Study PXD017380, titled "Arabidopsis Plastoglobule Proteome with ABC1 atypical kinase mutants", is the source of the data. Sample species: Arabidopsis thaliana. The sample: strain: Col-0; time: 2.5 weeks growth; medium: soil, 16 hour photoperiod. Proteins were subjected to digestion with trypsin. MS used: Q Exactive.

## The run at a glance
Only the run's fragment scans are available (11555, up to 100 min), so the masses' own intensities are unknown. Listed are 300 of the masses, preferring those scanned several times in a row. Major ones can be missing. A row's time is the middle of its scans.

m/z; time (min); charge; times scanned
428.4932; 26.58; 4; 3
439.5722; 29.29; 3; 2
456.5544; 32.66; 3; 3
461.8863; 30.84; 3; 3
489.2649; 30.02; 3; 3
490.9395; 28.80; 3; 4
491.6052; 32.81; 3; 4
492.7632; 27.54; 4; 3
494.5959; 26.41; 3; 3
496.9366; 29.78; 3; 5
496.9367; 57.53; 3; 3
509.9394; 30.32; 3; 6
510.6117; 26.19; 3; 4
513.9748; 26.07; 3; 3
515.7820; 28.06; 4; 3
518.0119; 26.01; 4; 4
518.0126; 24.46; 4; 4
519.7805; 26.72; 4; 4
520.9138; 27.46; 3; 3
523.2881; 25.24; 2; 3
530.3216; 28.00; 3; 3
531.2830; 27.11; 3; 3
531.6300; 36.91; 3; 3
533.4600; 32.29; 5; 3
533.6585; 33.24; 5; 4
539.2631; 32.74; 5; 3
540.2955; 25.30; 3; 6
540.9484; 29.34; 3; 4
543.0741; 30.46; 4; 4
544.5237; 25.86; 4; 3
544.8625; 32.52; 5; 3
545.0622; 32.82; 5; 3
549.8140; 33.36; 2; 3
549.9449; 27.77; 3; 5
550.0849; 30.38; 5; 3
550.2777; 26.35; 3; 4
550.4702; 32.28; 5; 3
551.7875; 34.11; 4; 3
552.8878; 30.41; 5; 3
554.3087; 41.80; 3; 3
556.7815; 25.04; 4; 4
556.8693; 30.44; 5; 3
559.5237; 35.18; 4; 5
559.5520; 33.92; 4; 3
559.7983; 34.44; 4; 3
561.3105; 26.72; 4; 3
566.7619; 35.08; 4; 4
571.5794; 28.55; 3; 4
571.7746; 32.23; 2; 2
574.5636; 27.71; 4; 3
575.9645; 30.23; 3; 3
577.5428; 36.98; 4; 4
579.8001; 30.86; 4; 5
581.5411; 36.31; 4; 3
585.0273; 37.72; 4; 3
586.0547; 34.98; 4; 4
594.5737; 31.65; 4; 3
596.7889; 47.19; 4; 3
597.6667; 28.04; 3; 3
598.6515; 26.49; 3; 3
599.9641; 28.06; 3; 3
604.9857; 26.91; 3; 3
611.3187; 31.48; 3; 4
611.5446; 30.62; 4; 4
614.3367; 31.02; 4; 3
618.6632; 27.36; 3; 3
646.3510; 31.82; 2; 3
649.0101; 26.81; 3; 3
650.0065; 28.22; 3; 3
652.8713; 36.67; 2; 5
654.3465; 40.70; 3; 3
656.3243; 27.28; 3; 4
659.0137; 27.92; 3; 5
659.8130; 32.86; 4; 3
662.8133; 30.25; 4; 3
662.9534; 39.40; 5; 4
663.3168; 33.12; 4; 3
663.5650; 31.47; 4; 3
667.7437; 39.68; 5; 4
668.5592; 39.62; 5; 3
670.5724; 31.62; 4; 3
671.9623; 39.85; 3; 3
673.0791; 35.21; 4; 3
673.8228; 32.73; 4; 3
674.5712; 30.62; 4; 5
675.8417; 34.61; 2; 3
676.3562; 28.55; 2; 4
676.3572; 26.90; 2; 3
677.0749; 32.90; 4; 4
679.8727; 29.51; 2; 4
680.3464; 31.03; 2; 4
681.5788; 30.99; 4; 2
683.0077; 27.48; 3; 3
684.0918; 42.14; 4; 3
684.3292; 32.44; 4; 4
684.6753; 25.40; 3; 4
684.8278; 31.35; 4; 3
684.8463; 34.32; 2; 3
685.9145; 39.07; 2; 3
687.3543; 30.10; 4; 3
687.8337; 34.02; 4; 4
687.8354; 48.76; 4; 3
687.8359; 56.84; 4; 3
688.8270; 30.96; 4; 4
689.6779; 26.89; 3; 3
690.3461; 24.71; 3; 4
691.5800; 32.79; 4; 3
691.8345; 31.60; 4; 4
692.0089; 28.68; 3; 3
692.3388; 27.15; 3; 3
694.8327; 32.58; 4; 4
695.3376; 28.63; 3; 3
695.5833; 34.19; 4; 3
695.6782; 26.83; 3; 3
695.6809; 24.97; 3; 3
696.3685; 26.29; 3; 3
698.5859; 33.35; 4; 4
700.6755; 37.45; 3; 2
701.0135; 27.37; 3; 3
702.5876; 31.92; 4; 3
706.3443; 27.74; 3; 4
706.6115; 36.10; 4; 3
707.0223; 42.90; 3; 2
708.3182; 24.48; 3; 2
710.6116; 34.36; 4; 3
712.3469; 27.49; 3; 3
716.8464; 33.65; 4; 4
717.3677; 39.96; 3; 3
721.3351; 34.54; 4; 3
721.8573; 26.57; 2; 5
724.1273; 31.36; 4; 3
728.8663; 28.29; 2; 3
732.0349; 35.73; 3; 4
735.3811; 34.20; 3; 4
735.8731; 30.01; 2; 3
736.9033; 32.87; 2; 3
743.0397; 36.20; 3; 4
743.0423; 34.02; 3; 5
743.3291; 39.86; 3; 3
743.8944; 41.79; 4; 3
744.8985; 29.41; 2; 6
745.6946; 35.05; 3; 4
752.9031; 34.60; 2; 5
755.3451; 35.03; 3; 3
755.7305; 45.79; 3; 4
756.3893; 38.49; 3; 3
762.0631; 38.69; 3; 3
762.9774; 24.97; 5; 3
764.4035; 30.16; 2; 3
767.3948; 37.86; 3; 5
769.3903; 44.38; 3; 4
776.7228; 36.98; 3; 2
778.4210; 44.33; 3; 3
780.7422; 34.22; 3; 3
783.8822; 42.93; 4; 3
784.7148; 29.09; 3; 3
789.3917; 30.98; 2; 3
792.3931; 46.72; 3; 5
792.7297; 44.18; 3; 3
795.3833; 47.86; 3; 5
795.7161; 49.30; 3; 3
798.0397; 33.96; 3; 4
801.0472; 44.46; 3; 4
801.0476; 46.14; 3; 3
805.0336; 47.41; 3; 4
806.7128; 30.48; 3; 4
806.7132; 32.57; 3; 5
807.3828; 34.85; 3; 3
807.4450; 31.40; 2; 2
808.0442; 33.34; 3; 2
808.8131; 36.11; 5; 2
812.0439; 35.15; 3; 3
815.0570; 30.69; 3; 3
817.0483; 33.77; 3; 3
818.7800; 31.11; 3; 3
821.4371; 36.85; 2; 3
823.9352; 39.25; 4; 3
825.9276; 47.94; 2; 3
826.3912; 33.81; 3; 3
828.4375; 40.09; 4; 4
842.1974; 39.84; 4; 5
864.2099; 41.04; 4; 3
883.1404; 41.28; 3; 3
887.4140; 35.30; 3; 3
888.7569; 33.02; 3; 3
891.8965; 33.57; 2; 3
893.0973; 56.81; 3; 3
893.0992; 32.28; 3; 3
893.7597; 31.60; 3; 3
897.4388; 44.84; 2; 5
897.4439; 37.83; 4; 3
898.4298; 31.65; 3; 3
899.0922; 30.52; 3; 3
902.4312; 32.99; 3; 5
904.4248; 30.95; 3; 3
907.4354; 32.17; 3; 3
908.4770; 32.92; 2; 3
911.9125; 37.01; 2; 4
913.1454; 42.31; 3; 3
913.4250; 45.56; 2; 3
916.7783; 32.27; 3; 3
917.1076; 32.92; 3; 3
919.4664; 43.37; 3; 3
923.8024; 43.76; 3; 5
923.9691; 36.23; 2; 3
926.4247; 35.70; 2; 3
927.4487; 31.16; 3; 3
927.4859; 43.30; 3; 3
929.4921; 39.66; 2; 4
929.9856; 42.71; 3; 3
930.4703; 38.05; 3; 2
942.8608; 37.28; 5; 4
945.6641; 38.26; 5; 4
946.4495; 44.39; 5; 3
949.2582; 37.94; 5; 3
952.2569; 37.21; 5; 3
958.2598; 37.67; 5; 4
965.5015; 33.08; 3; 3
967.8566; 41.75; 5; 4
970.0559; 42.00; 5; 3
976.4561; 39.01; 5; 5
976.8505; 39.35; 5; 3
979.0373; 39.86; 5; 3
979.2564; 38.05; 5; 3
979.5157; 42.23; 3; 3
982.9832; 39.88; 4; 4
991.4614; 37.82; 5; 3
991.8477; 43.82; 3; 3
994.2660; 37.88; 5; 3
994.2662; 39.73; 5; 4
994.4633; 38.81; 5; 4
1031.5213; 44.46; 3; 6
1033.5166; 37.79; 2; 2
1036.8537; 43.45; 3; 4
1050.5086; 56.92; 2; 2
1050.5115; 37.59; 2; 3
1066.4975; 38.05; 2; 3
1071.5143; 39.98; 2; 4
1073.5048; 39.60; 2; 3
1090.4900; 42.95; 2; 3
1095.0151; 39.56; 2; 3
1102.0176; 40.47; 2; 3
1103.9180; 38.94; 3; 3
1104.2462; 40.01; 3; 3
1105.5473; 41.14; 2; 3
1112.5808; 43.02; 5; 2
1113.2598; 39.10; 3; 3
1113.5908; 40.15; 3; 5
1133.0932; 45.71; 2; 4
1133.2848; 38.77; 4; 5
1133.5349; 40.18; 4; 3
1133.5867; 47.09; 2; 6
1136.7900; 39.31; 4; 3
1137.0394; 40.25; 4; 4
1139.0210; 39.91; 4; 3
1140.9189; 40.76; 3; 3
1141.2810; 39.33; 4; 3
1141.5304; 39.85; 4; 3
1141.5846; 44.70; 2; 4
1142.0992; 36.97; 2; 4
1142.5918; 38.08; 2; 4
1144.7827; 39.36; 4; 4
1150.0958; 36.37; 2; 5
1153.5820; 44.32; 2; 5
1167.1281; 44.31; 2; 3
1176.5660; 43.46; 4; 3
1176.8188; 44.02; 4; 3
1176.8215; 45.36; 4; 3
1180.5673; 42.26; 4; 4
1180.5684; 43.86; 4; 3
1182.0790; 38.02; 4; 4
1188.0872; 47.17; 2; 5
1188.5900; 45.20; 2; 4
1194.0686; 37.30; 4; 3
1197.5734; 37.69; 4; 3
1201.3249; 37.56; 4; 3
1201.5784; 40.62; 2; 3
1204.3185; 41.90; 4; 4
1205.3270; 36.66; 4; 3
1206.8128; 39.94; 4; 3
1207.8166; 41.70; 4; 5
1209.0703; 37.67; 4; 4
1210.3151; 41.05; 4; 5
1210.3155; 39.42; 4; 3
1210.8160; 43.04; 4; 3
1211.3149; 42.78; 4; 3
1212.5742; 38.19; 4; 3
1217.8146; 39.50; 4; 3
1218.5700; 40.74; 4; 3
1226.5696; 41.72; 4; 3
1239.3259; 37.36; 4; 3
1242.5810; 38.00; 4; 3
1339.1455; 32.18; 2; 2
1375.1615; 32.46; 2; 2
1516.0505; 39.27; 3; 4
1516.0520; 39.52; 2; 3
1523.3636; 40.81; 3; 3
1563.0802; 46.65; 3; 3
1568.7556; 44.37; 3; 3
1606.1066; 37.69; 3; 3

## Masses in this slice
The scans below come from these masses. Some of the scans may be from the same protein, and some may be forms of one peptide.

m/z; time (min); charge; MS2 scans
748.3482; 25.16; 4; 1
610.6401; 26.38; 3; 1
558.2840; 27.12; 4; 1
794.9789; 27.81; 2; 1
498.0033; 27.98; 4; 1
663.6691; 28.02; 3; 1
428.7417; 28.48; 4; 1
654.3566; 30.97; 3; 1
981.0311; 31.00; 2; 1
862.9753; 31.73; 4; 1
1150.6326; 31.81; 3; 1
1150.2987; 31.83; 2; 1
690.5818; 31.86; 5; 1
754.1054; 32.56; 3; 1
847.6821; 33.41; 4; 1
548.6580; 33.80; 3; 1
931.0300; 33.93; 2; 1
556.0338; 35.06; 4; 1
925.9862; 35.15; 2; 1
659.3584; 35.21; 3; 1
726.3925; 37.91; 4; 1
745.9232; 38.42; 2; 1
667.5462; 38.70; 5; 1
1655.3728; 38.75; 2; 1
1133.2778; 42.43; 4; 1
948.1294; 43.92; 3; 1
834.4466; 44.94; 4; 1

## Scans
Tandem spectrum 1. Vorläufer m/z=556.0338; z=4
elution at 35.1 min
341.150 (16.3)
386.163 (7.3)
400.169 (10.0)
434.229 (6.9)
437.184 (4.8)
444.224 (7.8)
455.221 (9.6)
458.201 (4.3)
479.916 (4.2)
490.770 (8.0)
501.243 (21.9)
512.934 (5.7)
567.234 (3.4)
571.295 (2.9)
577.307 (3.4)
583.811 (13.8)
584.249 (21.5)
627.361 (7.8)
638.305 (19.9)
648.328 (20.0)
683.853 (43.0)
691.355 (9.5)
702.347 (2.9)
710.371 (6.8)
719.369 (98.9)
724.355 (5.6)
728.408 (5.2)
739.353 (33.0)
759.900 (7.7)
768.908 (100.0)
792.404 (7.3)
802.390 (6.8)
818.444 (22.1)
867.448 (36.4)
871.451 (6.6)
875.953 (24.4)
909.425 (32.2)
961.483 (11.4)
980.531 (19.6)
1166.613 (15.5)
Best match: DALGNDVVAAEWLKTHGPGDR
P(correct): 99%
Other candidates: nothing close
Assigned peaks:
341.150 (16.3) ?
386.163 (7.3) ?
400.169 (10.0) ?
434.229 (6.9) y8^2
437.184 (4.8) ?
444.224 (7.8) y4
455.221 (9.6) ?
458.201 (4.3) ?
479.916 (4.2) y13^3
490.770 (8.0) y9^2
501.243 (21.9) y5
512.934 (5.7) y14^3
567.234 (3.4) ?
571.295 (2.9) ?
577.307 (3.4) ?
583.811 (13.8) y10^2
584.249 (21.5) ?
627.361 (7.8) ?
638.305 (19.9) y6
648.328 (20.0) y11^2
683.853 (43.0) y12^2
691.355 (9.5) ?
702.347 (2.9) ?
710.371 (6.8) y13-H2O^2
719.369 (98.9) y13^2
724.355 (5.6) ?
728.408 (5.2) ?
739.353 (33.0) y7
759.900 (7.7) y14-H2O^2
768.908 (100.0) y14^2
792.404 (7.3) b15^2
802.390 (6.8) ?
818.444 (22.1) y15^2
867.448 (36.4) y8
871.451 (6.6) ?
875.953 (24.4) y16^2
909.425 (32.2) b10-NH3
961.483 (11.4) y18^2
980.531 (19.6) y9
1166.613 (15.5) y10

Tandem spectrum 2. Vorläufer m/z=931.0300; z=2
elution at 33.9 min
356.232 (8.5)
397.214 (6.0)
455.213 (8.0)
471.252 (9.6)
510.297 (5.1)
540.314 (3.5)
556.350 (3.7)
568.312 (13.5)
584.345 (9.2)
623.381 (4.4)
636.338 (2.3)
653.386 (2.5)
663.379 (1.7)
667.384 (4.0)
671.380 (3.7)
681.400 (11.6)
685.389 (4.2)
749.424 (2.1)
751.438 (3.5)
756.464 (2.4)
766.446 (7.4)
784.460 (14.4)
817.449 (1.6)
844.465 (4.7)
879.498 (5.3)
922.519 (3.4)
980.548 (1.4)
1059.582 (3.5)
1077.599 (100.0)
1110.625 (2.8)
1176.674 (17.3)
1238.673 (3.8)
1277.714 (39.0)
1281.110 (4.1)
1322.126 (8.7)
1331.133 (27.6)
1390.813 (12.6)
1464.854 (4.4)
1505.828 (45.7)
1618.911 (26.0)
Best match: NKIDITVPTGAQIIYSK
P(correct): 99%
Other candidates: nothing close
Assigned peaks:
356.232 (8.5) b3
397.214 (6.0) y3
455.213 (8.0) ?
471.252 (9.6) b4
510.297 (5.1) y4
540.314 (3.5) ?
556.350 (3.7) a5
568.312 (13.5) int PTGAQI
584.345 (9.2) b5
623.381 (4.4) y5
636.338 (2.3) ?
653.386 (2.5) ?
663.379 (1.7) ?
667.384 (4.0) b6-H2O
671.380 (3.7) ?
681.400 (11.6) ?
685.389 (4.2) b6
749.424 (2.1) ?
751.438 (3.5) y6
756.464 (2.4) a7
766.446 (7.4) b7-H2O
784.460 (14.4) b7
817.449 (1.6) ?
844.465 (4.7) ?
879.498 (5.3) y8
922.519 (3.4) precursor-NH3^2
980.548 (1.4) y9
1059.582 (3.5) y10-H2O
1077.599 (100.0) y10
1110.625 (2.8) b11
1176.674 (17.3) y11
1238.673 (3.8) b12
1277.714 (39.0) y12
1281.110 (4.1) ?
1322.126 (8.7) ?
1331.133 (27.6) ?
1390.813 (12.6) y13
1464.854 (4.4) b14
1505.828 (45.7) y14
1618.911 (26.0) y15

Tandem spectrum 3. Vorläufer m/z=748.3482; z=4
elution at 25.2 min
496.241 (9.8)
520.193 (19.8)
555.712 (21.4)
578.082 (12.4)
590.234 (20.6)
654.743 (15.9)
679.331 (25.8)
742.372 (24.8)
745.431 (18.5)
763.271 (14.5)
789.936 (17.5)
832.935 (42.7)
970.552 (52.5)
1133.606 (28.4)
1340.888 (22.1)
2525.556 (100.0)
Best match: (+42.01)-SDDEHHFEASESGASKTYPQSAGNIRK
P(correct): 90%
Other candidates: nothing close
Assigned peaks:
496.241 (9.8) ?
520.193 (19.8) b8^2
555.712 (21.4) b9^2
578.082 (12.4) ?
590.234 (20.6) ?
654.743 (15.9) b11-H2O^2
679.331 (25.8) ?
742.372 (24.8) ?
745.431 (18.5) y7
763.271 (14.5) b6
789.936 (17.5) ?
832.935 (42.7) y16^2
970.552 (52.5) y9
1133.606 (28.4) y10
1340.888 (22.1) ?
2525.556 (100.0) ?

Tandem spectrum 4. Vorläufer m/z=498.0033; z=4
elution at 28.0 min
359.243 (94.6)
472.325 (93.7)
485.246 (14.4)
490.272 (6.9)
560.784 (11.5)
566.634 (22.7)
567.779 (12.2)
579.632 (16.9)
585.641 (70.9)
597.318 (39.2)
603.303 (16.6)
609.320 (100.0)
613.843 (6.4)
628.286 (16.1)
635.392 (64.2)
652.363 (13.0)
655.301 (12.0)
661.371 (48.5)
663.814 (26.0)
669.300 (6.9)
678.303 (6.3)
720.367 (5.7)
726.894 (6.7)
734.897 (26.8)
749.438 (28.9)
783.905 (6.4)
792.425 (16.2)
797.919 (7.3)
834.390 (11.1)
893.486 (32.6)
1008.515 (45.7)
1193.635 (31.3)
Best match: YAGNDFKGKDGSNYIALR
P(correct): 99%
Other candidates: nothing close
Assigned peaks:
359.243 (94.6) y3
472.325 (93.7) y4
485.246 (14.4) ?
490.272 (6.9) y13^3
560.784 (11.5) ?
566.634 (22.7) y15^3
567.779 (12.2) ?
579.632 (16.9) ?
585.641 (70.9) y16^3
597.318 (39.2) y11^2
603.303 (16.6) ?
609.320 (100.0) y17^3
613.843 (6.4) ?
628.286 (16.1) ?
635.392 (64.2) y5
652.363 (13.0) y12-H2O^2
655.301 (12.0) ?
661.371 (48.5) y12^2
663.814 (26.0) ?
669.300 (6.9) b13-NH3^2
678.303 (6.3) ?
720.367 (5.7) ?
726.894 (6.7) ?
734.897 (26.8) y13^2
749.438 (28.9) y6
783.905 (6.4) y14-NH3^2
792.425 (16.2) y14^2
797.919 (7.3) ?
834.390 (11.1) ?
893.486 (32.6) y8
1008.515 (45.7) y9
1193.635 (31.3) y11

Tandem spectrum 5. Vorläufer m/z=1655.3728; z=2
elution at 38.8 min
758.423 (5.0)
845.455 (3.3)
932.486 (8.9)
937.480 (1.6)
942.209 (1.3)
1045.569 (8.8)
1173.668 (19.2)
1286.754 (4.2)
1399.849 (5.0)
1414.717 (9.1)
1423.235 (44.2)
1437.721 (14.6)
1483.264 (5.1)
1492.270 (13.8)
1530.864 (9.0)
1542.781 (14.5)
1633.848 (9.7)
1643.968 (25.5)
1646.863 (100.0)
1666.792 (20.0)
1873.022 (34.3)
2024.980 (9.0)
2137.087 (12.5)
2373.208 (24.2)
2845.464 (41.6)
Best match: IITHPNFNGNTLDNDIMLIKLSSPATLNSR
P(correct): 90%
Other candidates: nothing close
Assigned peaks:
758.423 (5.0) y7
845.455 (3.3) y8
932.486 (8.9) y9
937.480 (1.6) ?
942.209 (1.3) ?
1045.569 (8.8) y10
1173.668 (19.2) y11
1286.754 (4.2) y12
1399.849 (5.0) y13
1414.717 (9.1) y26-NH3^2
1423.235 (44.2) y26^2
1437.721 (14.6) b13
1483.264 (5.1) y27-NH3^2
1492.270 (13.8) ?
1530.864 (9.0) y14
1542.781 (14.5) ?
1633.848 (9.7) ?
1643.968 (25.5) y15
1646.863 (100.0) precursor-NH3^2
1666.792 (20.0) b15
1873.022 (34.3) y17
2024.980 (9.0) ?
2137.087 (12.5) b19
2373.208 (24.2) ?
2845.464 (41.6) y26

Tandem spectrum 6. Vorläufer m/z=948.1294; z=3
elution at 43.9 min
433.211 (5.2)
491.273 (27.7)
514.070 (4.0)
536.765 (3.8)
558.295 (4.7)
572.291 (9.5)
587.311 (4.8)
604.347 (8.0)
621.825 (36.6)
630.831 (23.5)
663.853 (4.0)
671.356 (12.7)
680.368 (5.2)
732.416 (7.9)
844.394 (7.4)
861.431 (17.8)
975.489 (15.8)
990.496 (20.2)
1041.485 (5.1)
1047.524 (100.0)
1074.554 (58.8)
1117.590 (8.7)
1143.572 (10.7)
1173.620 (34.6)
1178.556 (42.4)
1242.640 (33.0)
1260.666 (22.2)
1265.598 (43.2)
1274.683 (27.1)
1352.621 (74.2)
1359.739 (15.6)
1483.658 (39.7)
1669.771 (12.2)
Best match: LGFDEGKDIVVSVMSSMGEEQIC(+71.04)AVK
P(correct): 70%
Other candidates: nothing close
Assigned peaks:
433.211 (5.2) b4
491.273 (27.7) y4
514.070 (4.0) ?
536.765 (3.8) ?
558.295 (4.7) ?
572.291 (9.5) ?
587.311 (4.8) b11^2
604.347 (8.0) y5
621.825 (36.6) b12-H2O^2
630.831 (23.5) b12^2
663.853 (4.0) ?
671.356 (12.7) b13-H2O^2
680.368 (5.2) b13^2
732.416 (7.9) y6
844.394 (7.4) b8-H2O
861.431 (17.8) ?
975.489 (15.8) b9
990.496 (20.2) y8
1041.485 (5.1) ?
1047.524 (100.0) y9
1074.554 (58.8) b10
1117.590 (8.7) ?
1143.572 (10.7) ?
1173.620 (34.6) b11
1178.556 (42.4) y10
1242.640 (33.0) b12-H2O
1260.666 (22.2) b12
1265.598 (43.2) y11
1274.683 (27.1) ?
1352.621 (74.2) y12
1359.739 (15.6) b13
1483.658 (39.7) y13
1669.771 (12.2) y15

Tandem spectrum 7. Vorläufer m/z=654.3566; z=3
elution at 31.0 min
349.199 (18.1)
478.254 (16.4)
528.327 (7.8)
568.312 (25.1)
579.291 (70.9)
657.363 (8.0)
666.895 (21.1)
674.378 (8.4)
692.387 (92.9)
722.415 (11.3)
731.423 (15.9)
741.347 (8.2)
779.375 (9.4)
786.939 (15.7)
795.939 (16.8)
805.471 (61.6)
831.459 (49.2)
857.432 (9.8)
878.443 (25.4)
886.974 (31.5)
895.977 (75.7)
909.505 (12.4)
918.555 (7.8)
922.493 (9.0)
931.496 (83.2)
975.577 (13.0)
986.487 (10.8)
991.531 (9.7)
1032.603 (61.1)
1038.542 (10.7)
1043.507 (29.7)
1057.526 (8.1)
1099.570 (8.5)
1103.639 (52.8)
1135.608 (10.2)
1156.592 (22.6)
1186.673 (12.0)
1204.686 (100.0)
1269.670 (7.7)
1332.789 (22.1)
Best match: VAEAEEKTAGGLLLTETTK
P(correct): 99%
Other candidates: nothing close
Assigned peaks:
349.199 (18.1) ?
478.254 (16.4) y4
528.327 (7.8) ?
568.312 (25.1) ?
579.291 (70.9) ?
657.363 (8.0) ?
666.895 (21.1) y13^2
674.378 (8.4) y6-H2O
692.387 (92.9) y6
722.415 (11.3) y14-H2O^2
731.423 (15.9) y14^2
741.347 (8.2) ?
779.375 (9.4) ?
786.939 (15.7) y15-H2O^2
795.939 (16.8) y15^2
805.471 (61.6) y7
831.459 (49.2) y16^2
857.432 (9.8) ?
878.443 (25.4) ?
886.974 (31.5) y17-H2O^2
895.977 (75.7) y17^2
909.505 (12.4) ?
918.555 (7.8) y8
922.493 (9.0) y18-H2O^2
931.496 (83.2) y18^2
975.577 (13.0) y9
986.487 (10.8) b10
991.531 (9.7) ?
1032.603 (61.1) y10
1038.542 (10.7) ?
1043.507 (29.7) b11
1057.526 (8.1) ?
1099.570 (8.5) ?
1103.639 (52.8) y11
1135.608 (10.2) ?
1156.592 (22.6) b12
1186.673 (12.0) y12-H2O
1204.686 (100.0) y12
1269.670 (7.7) b13
1332.789 (22.1) y13

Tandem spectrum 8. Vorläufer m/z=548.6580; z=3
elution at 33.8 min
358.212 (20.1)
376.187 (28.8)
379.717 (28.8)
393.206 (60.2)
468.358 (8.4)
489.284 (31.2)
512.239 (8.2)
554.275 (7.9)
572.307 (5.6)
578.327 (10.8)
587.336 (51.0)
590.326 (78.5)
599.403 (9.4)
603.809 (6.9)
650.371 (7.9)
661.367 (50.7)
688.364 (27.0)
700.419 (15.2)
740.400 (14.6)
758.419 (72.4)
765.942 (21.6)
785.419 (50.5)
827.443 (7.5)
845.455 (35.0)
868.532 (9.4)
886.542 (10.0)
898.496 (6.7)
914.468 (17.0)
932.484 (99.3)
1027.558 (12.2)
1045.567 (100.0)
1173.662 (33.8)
Compared with scan 5, the neutral mass is about 1665.78 Da lighter. Recurring here: scan 5's y7, y8, y9, y10 and y11.
Best match: IMLIKLSSPATLNSR
P(correct): 99%
Other candidates: nothing close
Assigned peaks:
358.212 (20.1) b3
376.187 (28.8) ?
379.717 (28.8) y7^2
393.206 (60.2) ?
468.358 (8.4) int LIKL
489.284 (31.2) y4
512.239 (8.2) ?
554.275 (7.9) ?
572.307 (5.6) y5-H2O
578.327 (10.8) y11-H2O^2
587.336 (51.0) y11^2
590.326 (78.5) y5
599.403 (9.4) b5
603.809 (6.9) ?
650.371 (7.9) ?
661.367 (50.7) y6
688.364 (27.0) ?
700.419 (15.2) y13^2
740.400 (14.6) y7-H2O
758.419 (72.4) y7
765.942 (21.6) y14^2
785.419 (50.5) ?
827.443 (7.5) y8-H2O
845.455 (35.0) y8
868.532 (9.4) b8-H2O
886.542 (10.0) b8
898.496 (6.7) ?
914.468 (17.0) y9-H2O
932.484 (99.3) y9
1027.558 (12.2) y10-H2O
1045.567 (100.0) y10
1173.662 (33.8) y11

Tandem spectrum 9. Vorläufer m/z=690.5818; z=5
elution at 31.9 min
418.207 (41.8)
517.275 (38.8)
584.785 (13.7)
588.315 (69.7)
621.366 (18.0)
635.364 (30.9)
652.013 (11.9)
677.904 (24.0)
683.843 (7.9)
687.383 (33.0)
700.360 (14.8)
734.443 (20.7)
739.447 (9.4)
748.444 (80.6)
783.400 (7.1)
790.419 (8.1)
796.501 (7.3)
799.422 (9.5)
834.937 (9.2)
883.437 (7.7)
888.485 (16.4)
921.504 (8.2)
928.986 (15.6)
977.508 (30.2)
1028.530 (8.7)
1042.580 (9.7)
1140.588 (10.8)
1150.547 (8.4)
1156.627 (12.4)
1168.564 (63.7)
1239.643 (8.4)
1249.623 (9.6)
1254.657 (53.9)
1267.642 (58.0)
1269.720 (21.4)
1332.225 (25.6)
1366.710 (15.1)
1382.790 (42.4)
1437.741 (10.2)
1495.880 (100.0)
Best match: IKEAEEKTLGGILLPSTAQSKPQGGEVVAVGEGR
P(correct): 90%
Other candidates: nothing close
Assigned peaks:
418.207 (41.8) y4
517.275 (38.8) y5
584.785 (13.7) ?
588.315 (69.7) y6
621.366 (18.0) ?
635.364 (30.9) b12^2
652.013 (11.9) y20^3
677.904 (24.0) ?
683.843 (7.9) ?
687.383 (33.0) y7
700.360 (14.8) b6
734.443 (20.7) ?
739.447 (9.4) b14-H2O^2
748.444 (80.6) b14^2
783.400 (7.1) ?
790.419 (8.1) y16-H2O^2
796.501 (7.3) ?
799.422 (9.5) y16^2
834.937 (9.2) y17^2
883.437 (7.7) ?
888.485 (16.4) b26^3
921.504 (8.2) b27^3
928.986 (15.6) y19^2
977.508 (30.2) y20^2
1028.530 (8.7) ?
1042.580 (9.7) b9
1140.588 (10.8) y12-NH3
1150.547 (8.4) ?
1156.627 (12.4) b11
1168.564 (63.7) ?
1239.643 (8.4) ?
1249.623 (9.6) ?
1254.657 (53.9) y13
1267.642 (58.0) ?
1269.720 (21.4) b12
1332.225 (25.6) b26^2
1366.710 (15.1) ?
1382.790 (42.4) b13
1437.741 (10.2) ?
1495.880 (100.0) b14

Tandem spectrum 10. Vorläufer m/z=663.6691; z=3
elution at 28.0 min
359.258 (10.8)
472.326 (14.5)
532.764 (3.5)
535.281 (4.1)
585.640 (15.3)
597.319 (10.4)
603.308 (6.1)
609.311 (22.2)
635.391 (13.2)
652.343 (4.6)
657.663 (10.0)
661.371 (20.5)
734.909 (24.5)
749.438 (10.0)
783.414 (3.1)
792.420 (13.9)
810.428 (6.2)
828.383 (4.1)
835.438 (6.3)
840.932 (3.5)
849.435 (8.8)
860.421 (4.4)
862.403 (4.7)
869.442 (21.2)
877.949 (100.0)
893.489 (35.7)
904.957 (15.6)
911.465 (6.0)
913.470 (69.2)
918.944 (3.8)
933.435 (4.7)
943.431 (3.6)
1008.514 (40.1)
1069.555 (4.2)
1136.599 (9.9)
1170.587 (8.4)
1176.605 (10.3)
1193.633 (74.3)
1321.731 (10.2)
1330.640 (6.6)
Same neutral mass as scan 4, at another charge and at about the same time. The peaks in common include scan 4's y8, y9, y11, y11^2, y12^2, y13^2, y14^2 and y17^3.
Best match: YAGNDFKGKDGSNYIALR
P(correct): 99%
Other candidates: nothing close
Assigned peaks:
359.258 (10.8) ?
472.326 (14.5) y4
532.764 (3.5) ?
535.281 (4.1) ?
585.640 (15.3) ?
597.319 (10.4) y11^2
603.308 (6.1) ?
609.311 (22.2) y17^3
635.391 (13.2) y5
652.343 (4.6) ?
657.663 (10.0) precursor-H2O^3
661.371 (20.5) y12^2
734.909 (24.5) y13^2
749.438 (10.0) y6
783.414 (3.1) y14-H2O^2
792.420 (13.9) y14^2
810.428 (6.2) ?
828.383 (4.1) ?
835.438 (6.3) ?
840.932 (3.5) y15-NH3^2
849.435 (8.8) y15^2
860.421 (4.4) ?
862.403 (4.7) ?
869.442 (21.2) y16-NH3^2
877.949 (100.0) y16^2
893.489 (35.7) y8
904.957 (15.6) y17-NH3^2
911.465 (6.0) ?
913.470 (69.2) y17^2
918.944 (3.8) ?
933.435 (4.7) ?
943.431 (3.6) ?
1008.514 (40.1) y9
1069.555 (4.2) ?
1136.599 (9.9) y10
1170.587 (8.4) ?
1176.605 (10.3) y11-NH3
1193.633 (74.3) y11
1321.731 (10.2) y12
1330.640 (6.6) ?

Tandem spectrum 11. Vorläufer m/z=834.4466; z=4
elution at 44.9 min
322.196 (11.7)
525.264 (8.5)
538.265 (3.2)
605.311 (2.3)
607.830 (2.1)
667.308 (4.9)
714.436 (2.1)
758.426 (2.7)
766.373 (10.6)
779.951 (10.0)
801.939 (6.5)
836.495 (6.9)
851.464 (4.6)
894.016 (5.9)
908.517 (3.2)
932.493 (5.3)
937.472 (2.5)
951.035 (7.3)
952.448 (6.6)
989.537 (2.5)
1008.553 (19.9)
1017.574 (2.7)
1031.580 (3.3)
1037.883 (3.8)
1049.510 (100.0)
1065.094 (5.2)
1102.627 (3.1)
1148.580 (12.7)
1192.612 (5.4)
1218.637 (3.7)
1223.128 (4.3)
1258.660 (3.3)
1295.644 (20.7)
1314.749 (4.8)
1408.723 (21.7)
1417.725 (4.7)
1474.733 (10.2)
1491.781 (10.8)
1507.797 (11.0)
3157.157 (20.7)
Best match: GPAPLSLALAHADIDEAGKVLFVPWVETDFR
P(correct): 90%
Other candidates: nothing close
Assigned peaks:
322.196 (11.7) ?
525.264 (8.5) y8^2
538.265 (3.2) y4
605.311 (2.3) ?
607.830 (2.1) b13^2
667.308 (4.9) y5
714.436 (2.1) ?
758.426 (2.7) ?
766.373 (10.6) y6
779.951 (10.0) ?
801.939 (6.5) ?
836.495 (6.9) ?
851.464 (4.6) ?
894.016 (5.9) ?
908.517 (3.2) ?
932.493 (5.3) ?
937.472 (2.5) ?
951.035 (7.3) ?
952.448 (6.6) y7
989.537 (2.5) ?
1008.553 (19.9) ?
1017.574 (2.7) ?
1031.580 (3.3) ?
1037.883 (3.8) ?
1049.510 (100.0) y8
1065.094 (5.2) ?
1102.627 (3.1) ?
1148.580 (12.7) y9
1192.612 (5.4) ?
1218.637 (3.7) ?
1223.128 (4.3) ?
1258.660 (3.3) ?
1295.644 (20.7) y10
1314.749 (4.8) ?
1408.723 (21.7) y11
1417.725 (4.7) ?
1474.733 (10.2) ?
1491.781 (10.8) ?
1507.797 (11.0) y12
3157.157 (20.7) ?

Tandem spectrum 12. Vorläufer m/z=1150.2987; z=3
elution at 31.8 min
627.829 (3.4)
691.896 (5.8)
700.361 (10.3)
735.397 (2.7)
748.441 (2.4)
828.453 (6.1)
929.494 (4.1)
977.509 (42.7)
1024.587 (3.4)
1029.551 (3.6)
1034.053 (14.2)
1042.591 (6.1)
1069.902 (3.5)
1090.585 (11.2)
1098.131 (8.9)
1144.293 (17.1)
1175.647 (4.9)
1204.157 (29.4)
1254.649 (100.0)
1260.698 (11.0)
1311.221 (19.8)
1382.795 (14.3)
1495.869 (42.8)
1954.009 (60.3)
Same neutral mass as scan 9, at another charge and at about the same time. Recurring here: that scan's b6, b9, b13, b14, b14^2, y13 and y20^2.
Best match: IKEAEEKTLGGILLPSTAQSKPQGGEVVAVGEGR
P(correct): 90%
Other candidates: nothing close
Assigned peaks:
627.829 (3.4) y13^2
691.896 (5.8) b13^2
700.361 (10.3) b6
735.397 (2.7) y15^2
748.441 (2.4) b14^2
828.453 (6.1) b7
929.494 (4.1) b8
977.509 (42.7) y20^2
1024.587 (3.4) b9-H2O
1029.551 (3.6) y11
1034.053 (14.2) b20^2
1042.591 (6.1) b9
1069.902 (3.5) y32^3
1090.585 (11.2) y22^2
1098.131 (8.9) b21^2
1144.293 (17.1) precursor-H2O^3
1175.647 (4.9) y24^2
1204.157 (29.4) y25^2
1254.649 (100.0) y13
1260.698 (11.0) y26^2
1311.221 (19.8) y27^2
1382.795 (14.3) b13
1495.869 (42.8) b14
1954.009 (60.3) y20

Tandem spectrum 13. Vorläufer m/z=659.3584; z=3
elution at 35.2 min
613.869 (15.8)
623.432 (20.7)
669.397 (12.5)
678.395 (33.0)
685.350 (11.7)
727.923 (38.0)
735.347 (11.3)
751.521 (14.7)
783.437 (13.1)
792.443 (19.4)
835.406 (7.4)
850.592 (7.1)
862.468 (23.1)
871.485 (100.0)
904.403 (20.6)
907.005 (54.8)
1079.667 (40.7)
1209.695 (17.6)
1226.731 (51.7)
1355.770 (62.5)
Best match: YAGTEVEFNDVKHLILK
P(correct): 99%
Other candidates: nothing close
Assigned peaks:
613.869 (15.8) y10^2
623.432 (20.7) y5
669.397 (12.5) ?
678.395 (33.0) y11^2
685.350 (11.7) ?
727.923 (38.0) y12^2
735.347 (11.3) ?
751.521 (14.7) y6
783.437 (13.1) y13-H2O^2
792.443 (19.4) y13^2
835.406 (7.4) ?
850.592 (7.1) y7
862.468 (23.1) y15-H2O^2
871.485 (100.0) y15^2
904.403 (20.6) ?
907.005 (54.8) y16^2
1079.667 (40.7) y9
1209.695 (17.6) y10-NH3
1226.731 (51.7) y10
1355.770 (62.5) y11

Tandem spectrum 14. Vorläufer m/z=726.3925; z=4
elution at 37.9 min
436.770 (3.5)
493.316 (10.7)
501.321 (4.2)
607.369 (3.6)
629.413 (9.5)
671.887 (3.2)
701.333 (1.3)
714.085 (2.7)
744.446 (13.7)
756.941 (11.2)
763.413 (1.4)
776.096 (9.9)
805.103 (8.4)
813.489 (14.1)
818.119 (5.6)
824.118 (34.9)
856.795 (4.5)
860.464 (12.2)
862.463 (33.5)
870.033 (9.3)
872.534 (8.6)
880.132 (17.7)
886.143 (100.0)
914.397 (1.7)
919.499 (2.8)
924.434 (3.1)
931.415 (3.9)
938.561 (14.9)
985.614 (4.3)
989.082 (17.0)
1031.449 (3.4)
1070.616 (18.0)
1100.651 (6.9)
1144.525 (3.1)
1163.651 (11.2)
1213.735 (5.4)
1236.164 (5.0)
Best match: FVADGSGEYTHLLGLELDLKDKGLGVR
P(correct): 99%
Other candidates: nothing close
Assigned peaks:
436.770 (3.5) y8^2
493.316 (10.7) y9^2
501.321 (4.2) y5
607.369 (3.6) y11^2
629.413 (9.5) y6
671.887 (3.2) y12^2
701.333 (1.3) ?
714.085 (2.7) y19^3
744.446 (13.7) y7
756.941 (11.2) y14^2
763.413 (1.4) ?
776.096 (9.9) y21^3
805.103 (8.4) y22^3
813.489 (14.1) y15^2
818.119 (5.6) ?
824.118 (34.9) y23^3
856.795 (4.5) ?
860.464 (12.2) ?
862.463 (33.5) y24^3
870.033 (9.3) y16^2
872.534 (8.6) y8
880.132 (17.7) ?
886.143 (100.0) y25^3
914.397 (1.7) ?
919.499 (2.8) ?
924.434 (3.1) ?
931.415 (3.9) ?
938.561 (14.9) y17^2
985.614 (4.3) y9
989.082 (17.0) y18^2
1031.449 (3.4) ?
1070.616 (18.0) y19^2
1100.651 (6.9) y10
1144.525 (3.1) ?
1163.651 (11.2) y21^2
1213.735 (5.4) y11
1236.164 (5.0) ?

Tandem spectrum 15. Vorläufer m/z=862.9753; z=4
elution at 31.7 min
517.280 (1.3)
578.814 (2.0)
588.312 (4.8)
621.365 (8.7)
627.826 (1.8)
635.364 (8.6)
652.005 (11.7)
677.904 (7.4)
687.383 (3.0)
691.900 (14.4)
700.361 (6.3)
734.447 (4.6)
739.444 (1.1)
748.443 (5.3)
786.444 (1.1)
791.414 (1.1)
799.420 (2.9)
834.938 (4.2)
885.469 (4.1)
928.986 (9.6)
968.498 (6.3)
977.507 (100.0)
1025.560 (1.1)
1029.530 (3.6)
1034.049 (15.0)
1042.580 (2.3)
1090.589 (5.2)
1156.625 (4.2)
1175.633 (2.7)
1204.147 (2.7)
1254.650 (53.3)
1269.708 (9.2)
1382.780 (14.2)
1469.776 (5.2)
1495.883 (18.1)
Same neutral mass as scan 9, at another charge and at about the same time. Recurring here: that scan's y6, y7, y13, y16^2, y17^2, y19^2, y20^2 and y20^3.
Best match: IKEAEEKTLGGILLPSTAQSKPQGGEVVAVGEGR
P(correct): 99%
Other candidates: nothing close
Assigned peaks:
517.280 (1.3) y5
578.814 (2.0) b11^2
588.312 (4.8) y6
621.365 (8.7) ?
627.826 (1.8) y13^2
635.364 (8.6) b12^2
652.005 (11.7) y20^3
677.904 (7.4) ?
687.383 (3.0) y7
691.900 (14.4) b13^2
700.361 (6.3) b6
734.447 (4.6) ?
739.444 (1.1) b14-H2O^2
748.443 (5.3) b14^2
786.444 (1.1) y8
791.414 (1.1) ?
799.420 (2.9) y16^2
834.938 (4.2) y17^2
885.469 (4.1) y18^2
928.986 (9.6) y19^2
968.498 (6.3) y20-H2O^2
977.507 (100.0) y20^2
1025.560 (1.1) b9-NH3
1029.530 (3.6) y11
1034.049 (15.0) y21^2
1042.580 (2.3) b9
1090.589 (5.2) y22^2
1156.625 (4.2) b11
1175.633 (2.7) y24^2
1204.147 (2.7) y25^2
1254.650 (53.3) y13
1269.708 (9.2) b12
1382.780 (14.2) b13
1469.776 (5.2) y15
1495.883 (18.1) b14

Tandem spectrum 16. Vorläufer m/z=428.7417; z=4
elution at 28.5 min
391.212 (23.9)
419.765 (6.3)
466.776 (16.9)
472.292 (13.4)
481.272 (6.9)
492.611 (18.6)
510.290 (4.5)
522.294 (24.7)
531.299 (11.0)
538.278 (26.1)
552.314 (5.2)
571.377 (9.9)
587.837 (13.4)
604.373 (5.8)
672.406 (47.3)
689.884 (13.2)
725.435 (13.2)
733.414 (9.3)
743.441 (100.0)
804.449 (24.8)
Best match: HVPGFIEKAEELKSK
P(correct): 99%
Other candidates: nothing close
Assigned peaks:
391.212 (23.9) b4
419.765 (6.3) ?
466.776 (16.9) y8^2
472.292 (13.4) ?
481.272 (6.9) b9-H2O^2
492.611 (18.6) y13^3
510.290 (4.5) ?
522.294 (24.7) y9-H2O^2
531.299 (11.0) y9^2
538.278 (26.1) b5
552.314 (5.2) ?
571.377 (9.9) ?
587.837 (13.4) y10^2
604.373 (5.8) y5
672.406 (47.3) ?
689.884 (13.2) y12^2
725.435 (13.2) ?
733.414 (9.3) y6
743.441 (100.0) ?
804.449 (24.8) y7

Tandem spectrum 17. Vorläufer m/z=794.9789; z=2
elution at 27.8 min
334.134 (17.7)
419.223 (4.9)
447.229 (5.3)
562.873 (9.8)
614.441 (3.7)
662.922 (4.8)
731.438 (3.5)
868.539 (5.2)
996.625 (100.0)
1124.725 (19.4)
Best match: YTSIKPLGDRVLVK
P(correct): 90%
Other candidates: nothing close
Assigned peaks:
334.134 (17.7) b3-H2O
419.223 (4.9) ?
447.229 (5.3) b4-H2O
562.873 (9.8) ?
614.441 (3.7) y5
662.922 (4.8) y12^2
731.438 (3.5) ?
868.539 (5.2) ?
996.625 (100.0) y9
1124.725 (19.4) y10

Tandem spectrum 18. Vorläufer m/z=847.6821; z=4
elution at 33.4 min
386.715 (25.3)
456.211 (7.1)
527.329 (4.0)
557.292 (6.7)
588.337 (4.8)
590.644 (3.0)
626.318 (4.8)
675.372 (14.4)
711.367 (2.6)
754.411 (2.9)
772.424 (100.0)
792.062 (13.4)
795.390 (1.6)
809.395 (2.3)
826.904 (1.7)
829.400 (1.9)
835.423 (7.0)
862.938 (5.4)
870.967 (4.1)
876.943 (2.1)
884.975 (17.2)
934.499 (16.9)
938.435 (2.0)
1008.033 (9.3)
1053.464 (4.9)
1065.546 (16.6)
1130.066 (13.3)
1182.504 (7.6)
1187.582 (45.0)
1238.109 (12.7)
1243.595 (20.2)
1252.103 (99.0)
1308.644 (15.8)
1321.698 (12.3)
Best match: GEKIVFKNNAGYPHNVVFDEDEIPSGVDVAK
P(correct): 90%
Other candidates: nothing close
Assigned peaks:
386.715 (25.3) y8^2
456.211 (7.1) int PSGVD
527.329 (4.0) ?
557.292 (6.7) b15^3
588.337 (4.8) y6
590.644 (3.0) ?
626.318 (4.8) ?
675.372 (14.4) y7
711.367 (2.6) ?
754.411 (2.9) y8-H2O
772.424 (100.0) y8
792.062 (13.4) b21^3
795.390 (1.6) ?
809.395 (2.3) ?
826.904 (1.7) ?
829.400 (1.9) ?
835.423 (7.0) b15^2
862.938 (5.4) ?
870.967 (4.1) ?
876.943 (2.1) ?
884.975 (17.2) ?
934.499 (16.9) b17^2
938.435 (2.0) ?
1008.033 (9.3) b18^2
1053.464 (4.9) ?
1065.546 (16.6) b19^2
1130.066 (13.3) b20^2
1182.504 (7.6) ?
1187.582 (45.0) b21^2
1238.109 (12.7) ?
1243.595 (20.2) b22-NH3^2
1252.103 (99.0) b22^2
1308.644 (15.8) b23^2
1321.698 (12.3) b12

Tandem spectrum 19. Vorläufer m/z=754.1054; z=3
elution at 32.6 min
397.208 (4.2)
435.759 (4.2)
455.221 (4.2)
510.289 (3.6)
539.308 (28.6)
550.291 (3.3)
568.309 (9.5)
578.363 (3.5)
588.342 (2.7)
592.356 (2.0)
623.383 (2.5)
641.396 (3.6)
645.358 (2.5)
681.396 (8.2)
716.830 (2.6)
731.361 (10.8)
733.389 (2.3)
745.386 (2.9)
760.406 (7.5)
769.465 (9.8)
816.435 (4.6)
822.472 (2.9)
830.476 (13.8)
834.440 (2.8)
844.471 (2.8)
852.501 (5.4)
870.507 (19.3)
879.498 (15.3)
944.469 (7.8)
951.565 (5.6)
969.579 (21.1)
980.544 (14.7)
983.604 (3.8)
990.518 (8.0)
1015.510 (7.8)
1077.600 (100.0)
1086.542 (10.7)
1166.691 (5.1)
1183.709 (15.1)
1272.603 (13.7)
Relative to scan 2, the neutral mass is about 399.25 Da heavier. Recurring here: scan 2's y3, y4, y5, y8, y9 and y10. Shifted by that mass: that scan's b4 to 870.507 (b8 here), b5 to 983.604 (b9 here), b7 to 1183.709 (b11 here).
Best match: TIGKNKIDITVPTGAQIIYSK
P(correct): 90%
Other candidates: nothing close
Assigned peaks:
397.208 (4.2) y3
435.759 (4.2) b8^2
455.221 (4.2) ?
510.289 (3.6) y4
539.308 (28.6) y10^2
550.291 (3.3) ?
568.309 (9.5) int PTGAQI
578.363 (3.5) ?
588.342 (2.7) ?
592.356 (2.0) b11^2
623.383 (2.5) y5
641.396 (3.6) ?
645.358 (2.5) ?
681.396 (8.2) ?
716.830 (2.6) ?
731.361 (10.8) ?
733.389 (2.3) ?
745.386 (2.9) ?
760.406 (7.5) ?
769.465 (9.8) ?
816.435 (4.6) ?
822.472 (2.9) y7
830.476 (13.8) ?
834.440 (2.8) ?
844.471 (2.8) ?
852.501 (5.4) b8-H2O
870.507 (19.3) b8
879.498 (15.3) y8
944.469 (7.8) ?
951.565 (5.6) ?
969.579 (21.1) ?
980.544 (14.7) y9
983.604 (3.8) b9
990.518 (8.0) ?
1015.510 (7.8) ?
1077.600 (100.0) y10
1086.542 (10.7) ?
1166.691 (5.1) b11-NH3
1183.709 (15.1) b11
1272.603 (13.7) ?

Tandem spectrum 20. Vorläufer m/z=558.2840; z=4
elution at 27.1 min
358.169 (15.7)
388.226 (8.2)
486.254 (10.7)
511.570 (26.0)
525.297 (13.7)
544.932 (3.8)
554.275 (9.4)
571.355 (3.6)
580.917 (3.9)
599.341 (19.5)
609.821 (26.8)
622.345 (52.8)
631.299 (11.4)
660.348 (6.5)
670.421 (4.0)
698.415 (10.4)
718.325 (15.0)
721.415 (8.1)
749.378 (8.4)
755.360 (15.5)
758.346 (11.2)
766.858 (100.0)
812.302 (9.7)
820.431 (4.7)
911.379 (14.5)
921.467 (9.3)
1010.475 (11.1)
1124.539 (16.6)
Best match: none found

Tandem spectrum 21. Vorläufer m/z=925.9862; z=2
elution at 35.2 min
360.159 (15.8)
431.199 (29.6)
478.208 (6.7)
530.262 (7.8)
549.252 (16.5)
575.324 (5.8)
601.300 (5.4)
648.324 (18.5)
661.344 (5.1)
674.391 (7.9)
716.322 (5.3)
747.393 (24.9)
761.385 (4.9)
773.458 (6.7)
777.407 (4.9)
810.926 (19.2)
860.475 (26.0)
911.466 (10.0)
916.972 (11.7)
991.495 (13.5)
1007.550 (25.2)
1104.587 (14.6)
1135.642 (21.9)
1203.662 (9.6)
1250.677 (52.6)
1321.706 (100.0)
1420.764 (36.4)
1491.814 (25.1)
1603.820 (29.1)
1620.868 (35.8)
Best match: MVEAVADKFIVVADDTK
P(correct): 99%
Other candidates: nothing close
Assigned peaks:
360.159 (15.8) b3
431.199 (29.6) b4
478.208 (6.7) y4
530.262 (7.8) b5
549.252 (16.5) y5
575.324 (5.8) ?
601.300 (5.4) b6
648.324 (18.5) y6
661.344 (5.1) y12^2
674.391 (7.9) ?
716.322 (5.3) b7
747.393 (24.9) y7
761.385 (4.9) ?
773.458 (6.7) ?
777.407 (4.9) ?
810.926 (19.2) y15^2
860.475 (26.0) y8
911.466 (10.0) ?
916.972 (11.7) precursor-H2O^2
991.495 (13.5) b9
1007.550 (25.2) y9
1104.587 (14.6) b10
1135.642 (21.9) y10
1203.662 (9.6) b11
1250.677 (52.6) y11
1321.706 (100.0) y12
1420.764 (36.4) y13
1491.814 (25.1) y14
1603.820 (29.1) b15
1620.868 (35.8) y15

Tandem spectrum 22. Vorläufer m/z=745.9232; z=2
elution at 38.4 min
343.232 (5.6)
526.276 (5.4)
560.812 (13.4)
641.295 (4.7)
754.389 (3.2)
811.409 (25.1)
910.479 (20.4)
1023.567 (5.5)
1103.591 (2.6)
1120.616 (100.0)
Best match: SLGIPLVGLDTH(+15.99)PR
P(correct): 45%
Other candidates: SLGIPLVGLDTHP(+15.99)R - 30%
The doubt is over which residue is modified.
Assigned peaks (first sequence):
343.232 (5.6) ?
526.276 (5.4) y4
560.812 (13.4) y10^2
641.295 (4.7) ?
754.389 (3.2) y6
811.409 (25.1) y7
910.479 (20.4) y8
1023.567 (5.5) y9
1103.591 (2.6) y10-NH3
1120.616 (100.0) y10

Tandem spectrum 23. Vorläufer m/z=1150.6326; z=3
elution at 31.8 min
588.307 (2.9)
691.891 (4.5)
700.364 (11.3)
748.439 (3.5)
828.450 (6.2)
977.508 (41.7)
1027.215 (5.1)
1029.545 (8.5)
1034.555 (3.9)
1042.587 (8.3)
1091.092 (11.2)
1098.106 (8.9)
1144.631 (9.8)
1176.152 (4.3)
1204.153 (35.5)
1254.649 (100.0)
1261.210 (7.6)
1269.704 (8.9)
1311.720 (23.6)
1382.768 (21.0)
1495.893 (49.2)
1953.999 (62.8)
Best match: IKEAEEKTLGGILLPSTAQSKPQGGEVVAVGEGR isolated at M+1
P(correct): 90%
Other candidates: nothing close
Assigned peaks:
588.307 (2.9) y6
691.891 (4.5) b13^2
700.364 (11.3) b6
748.439 (3.5) b14^2
828.450 (6.2) b7
977.508 (41.7) y20^2
1027.215 (5.1) ?
1029.545 (8.5) y11
1034.555 (3.9) ?
1042.587 (8.3) b9
1091.092 (11.2) ?
1098.106 (8.9) b21^2
1144.631 (9.8) precursor-NH3^3
1176.152 (4.3) ?
1204.153 (35.5) y25^2
1254.649 (100.0) y13
1261.210 (7.6) ?
1269.704 (8.9) b12
1311.720 (23.6) ?
1382.768 (21.0) b13
1495.893 (49.2) b14
1953.999 (62.8) y20

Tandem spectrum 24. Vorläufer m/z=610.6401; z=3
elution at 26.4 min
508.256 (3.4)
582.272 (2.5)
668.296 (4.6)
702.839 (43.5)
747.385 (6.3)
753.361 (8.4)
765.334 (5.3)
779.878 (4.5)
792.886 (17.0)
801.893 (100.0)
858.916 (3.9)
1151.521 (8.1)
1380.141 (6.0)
Best match: LNPTPRPTTSPC(+57.02)FEGR
P(correct): 90%
Other candidates: nothing close
Assigned peaks:
508.256 (3.4) y4
582.272 (2.5) ?
668.296 (4.6) y5
702.839 (43.5) y12^2
747.385 (6.3) ?
753.361 (8.4) y13^2
765.334 (5.3) y6
779.878 (4.5) ?
792.886 (17.0) y14-H2O^2
801.893 (100.0) y14^2
858.916 (3.9) y15^2
1151.521 (8.1) y10
1380.141 (6.0) ?

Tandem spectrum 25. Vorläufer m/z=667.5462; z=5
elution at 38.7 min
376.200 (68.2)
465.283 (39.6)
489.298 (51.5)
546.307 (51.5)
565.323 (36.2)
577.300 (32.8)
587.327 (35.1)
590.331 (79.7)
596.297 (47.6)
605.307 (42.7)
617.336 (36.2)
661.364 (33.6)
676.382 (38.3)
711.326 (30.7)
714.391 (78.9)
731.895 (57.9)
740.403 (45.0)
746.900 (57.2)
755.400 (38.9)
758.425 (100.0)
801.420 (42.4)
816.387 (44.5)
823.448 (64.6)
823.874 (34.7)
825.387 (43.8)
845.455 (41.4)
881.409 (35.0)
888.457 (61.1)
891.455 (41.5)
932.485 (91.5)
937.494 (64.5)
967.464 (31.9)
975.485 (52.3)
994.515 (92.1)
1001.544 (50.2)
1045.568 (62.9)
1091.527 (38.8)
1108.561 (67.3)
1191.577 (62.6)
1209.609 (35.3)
Relative to scan 5, the neutral mass is about 23.96 Da heavier. Shared peaks include scan 5's y7, y8, y9 and y10.
Best match: IITHPNFNGNTLDNDIMLIKLSSPATLNSR plus an aluminium ion in place of three protons (+23.958 Da), site not determined
P(correct): 90%
Other candidates: nothing close
Assigned peaks:
376.200 (68.2) y3
465.283 (39.6) b4
489.298 (51.5) ?
546.307 (51.5) ?
565.323 (36.2) ?
577.300 (32.8) ?
587.327 (35.1) y11^2
590.331 (79.7) y5
596.297 (47.6) b11-H2O^2
605.307 (42.7) b11^2
617.336 (36.2) ?
661.364 (33.6) y6
676.382 (38.3) b6
711.326 (30.7) ?
714.391 (78.9) ?
731.895 (57.9) ?
740.403 (45.0) y7-H2O
746.900 (57.2) ?
755.400 (38.9) ?
758.425 (100.0) y7
801.420 (42.4) b21^3
816.387 (44.5) ?
823.448 (64.6) b7
823.874 (34.7) ?
825.387 (43.8) ?
845.455 (41.4) y8
881.409 (35.0) ?
888.457 (61.1) ?
891.455 (41.5) ?
932.485 (91.5) y9
937.494 (64.5) b8
967.464 (31.9) ?
975.485 (52.3) ?
994.515 (92.1) b9
1001.544 (50.2) ?
1045.568 (62.9) y10
1091.527 (38.8) b10-NH3
1108.561 (67.3) b10
1191.577 (62.6) ?
1209.609 (35.3) b11

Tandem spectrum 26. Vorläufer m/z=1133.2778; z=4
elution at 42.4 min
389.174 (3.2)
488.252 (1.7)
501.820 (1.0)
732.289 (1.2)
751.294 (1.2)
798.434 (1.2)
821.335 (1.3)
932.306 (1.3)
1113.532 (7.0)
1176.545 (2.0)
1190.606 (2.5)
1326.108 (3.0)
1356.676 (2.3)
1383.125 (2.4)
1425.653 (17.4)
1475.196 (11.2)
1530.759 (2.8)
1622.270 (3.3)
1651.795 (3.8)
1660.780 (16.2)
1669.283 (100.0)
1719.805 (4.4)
Best match: unassigned

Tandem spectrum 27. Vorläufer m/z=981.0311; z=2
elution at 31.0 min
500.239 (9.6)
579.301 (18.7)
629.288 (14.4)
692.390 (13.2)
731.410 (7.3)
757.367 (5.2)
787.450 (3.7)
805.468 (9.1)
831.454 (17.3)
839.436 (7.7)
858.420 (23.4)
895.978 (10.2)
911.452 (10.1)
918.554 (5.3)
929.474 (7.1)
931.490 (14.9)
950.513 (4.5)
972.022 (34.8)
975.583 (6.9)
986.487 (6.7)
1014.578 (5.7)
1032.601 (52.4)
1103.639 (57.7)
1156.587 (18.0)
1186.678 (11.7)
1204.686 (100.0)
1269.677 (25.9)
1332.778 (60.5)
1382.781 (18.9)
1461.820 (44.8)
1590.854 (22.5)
The same neutral mass as scan 7, at another charge and at about the same time. The peaks in common include that scan's y10, y11, y12, y13, y14^2, y16^2, y17^2 and y18^2.
Best match: VAEAEEKTAGGLLLTETTK
P(correct): 99%
Other candidates: nothing close
Assigned peaks:
500.239 (9.6) b5
579.301 (18.7) y5
629.288 (14.4) b6
692.390 (13.2) y6
731.410 (7.3) y14^2
757.367 (5.2) b7
787.450 (3.7) y7-H2O
805.468 (9.1) y7
831.454 (17.3) y16^2
839.436 (7.7) ?
858.420 (23.4) b8
895.978 (10.2) y17^2
911.452 (10.1) b9-H2O
918.554 (5.3) y8
929.474 (7.1) b9
931.490 (14.9) y18^2
950.513 (4.5) ?
972.022 (34.8) precursor-H2O^2
975.583 (6.9) y9
986.487 (6.7) b10
1014.578 (5.7) y10-H2O
1032.601 (52.4) y10
1103.639 (57.7) y11
1156.587 (18.0) b12
1186.678 (11.7) y12-H2O
1204.686 (100.0) y12
1269.677 (25.9) b13
1332.778 (60.5) y13
1382.781 (18.9) ?
1461.820 (44.8) y14
1590.854 (22.5) y15

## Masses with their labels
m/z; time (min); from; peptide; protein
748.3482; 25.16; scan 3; (+42.01)-SDDEHHFEASESGASKTYPQSAGNIRK; ELF5A-2
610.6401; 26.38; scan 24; LNPTPRPTTSPC(+57.02)FEGR; PAP13
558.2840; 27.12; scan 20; not assigned; -
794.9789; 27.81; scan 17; YTSIKPLGDRVLVK; CPN20
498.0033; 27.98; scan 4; YAGNDFKGKDGSNYIALR; CPN20
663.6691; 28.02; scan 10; YAGNDFKGKDGSNYIALR; CPN20
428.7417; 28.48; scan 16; HVPGFIEKAEELKSK; PRXIIB
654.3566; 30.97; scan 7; VAEAEEKTAGGLLLTETTK; CPN20
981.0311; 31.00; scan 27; VAEAEEKTAGGLLLTETTK; CPN20
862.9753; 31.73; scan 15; IKEAEEKTLGGILLPSTAQSKPQGGEVVAVGEGR; CPN20
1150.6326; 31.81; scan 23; IKEAEEKTLGGILLPSTAQSKPQGGEVVAVGEGR isolated at M+1; CPN20
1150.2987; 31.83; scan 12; IKEAEEKTLGGILLPSTAQSKPQGGEVVAVGEGR; CPN20
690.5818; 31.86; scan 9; IKEAEEKTLGGILLPSTAQSKPQGGEVVAVGEGR; CPN20
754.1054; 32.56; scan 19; TIGKNKIDITVPTGAQIIYSK; CPN20
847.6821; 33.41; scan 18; GEKIVFKNNAGYPHNVVFDEDEIPSGVDVAK; DRT112
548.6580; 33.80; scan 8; IMLIKLSSPATLNSR; Trypsin (P00761) of Sus scrofa, a contaminant
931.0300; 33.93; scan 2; NKIDITVPTGAQIIYSK; CPN20
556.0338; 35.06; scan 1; DALGNDVVAAEWLKTHGPGDR; petC
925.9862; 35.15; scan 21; MVEAVADKFIVVADDTK; RPI3
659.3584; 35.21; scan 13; YAGTEVEFNDVKHLILK; CPN20
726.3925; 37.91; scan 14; FVADGSGEYTHLLGLELDLKDKGLGVR; PRXIIB
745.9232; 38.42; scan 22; SLGIPLVGLDTH(+15.99)PR (only a guess); RPI3, if the peptide is right
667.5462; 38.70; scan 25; IITHPNFNGNTLDNDIMLIKLSSPATLNSR, carrying an aluminium ion in place of three protons (+23.958 Da) at an undetermined site; Trypsin (P00761) of Sus scrofa, a contaminant
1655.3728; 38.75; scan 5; IITHPNFNGNTLDNDIMLIKLSSPATLNSR; Trypsin (P00761) of Sus scrofa, a contaminant
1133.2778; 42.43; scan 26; not assigned; -
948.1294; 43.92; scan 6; LGFDEGKDIVVSVMSSMGEEQIC(+71.04)AVK (uncertain); ELF5A-2, if the peptide is right
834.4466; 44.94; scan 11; GPAPLSLALAHADIDEAGKVLFVPWVETDFR; petC

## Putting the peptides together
- Scans 1 and 11: 2 peptides of Cytochrome b6-f complex iron-sulfur subunit, chloroplastic (petC, Q9ZR03). These scans cover residues 107-127 and 191-221 of its 229 residues.
- Scans 2, 4, 7, 9, 10, 12, 13, 15, 17, 19, 23 and 27: 7 peptides of 20 kDa chaperonin, chloroplastic (CPN20, O65282). These scans cover residues 59-144, 171-189 and 227-244 of its 253 residues.
- Scans 5, 8 and 25: 2 peptides of Trypsin (P00761, Sus scrofa), a common contaminant. These scans cover residues 78-107 of its 231 residues.
- Scans 14 and 16: 2 peptides of Peroxiredoxin-2B (PRXIIB, Q9XEX2). These scans cover residues 55-69 and 100-126 of its 162 residues.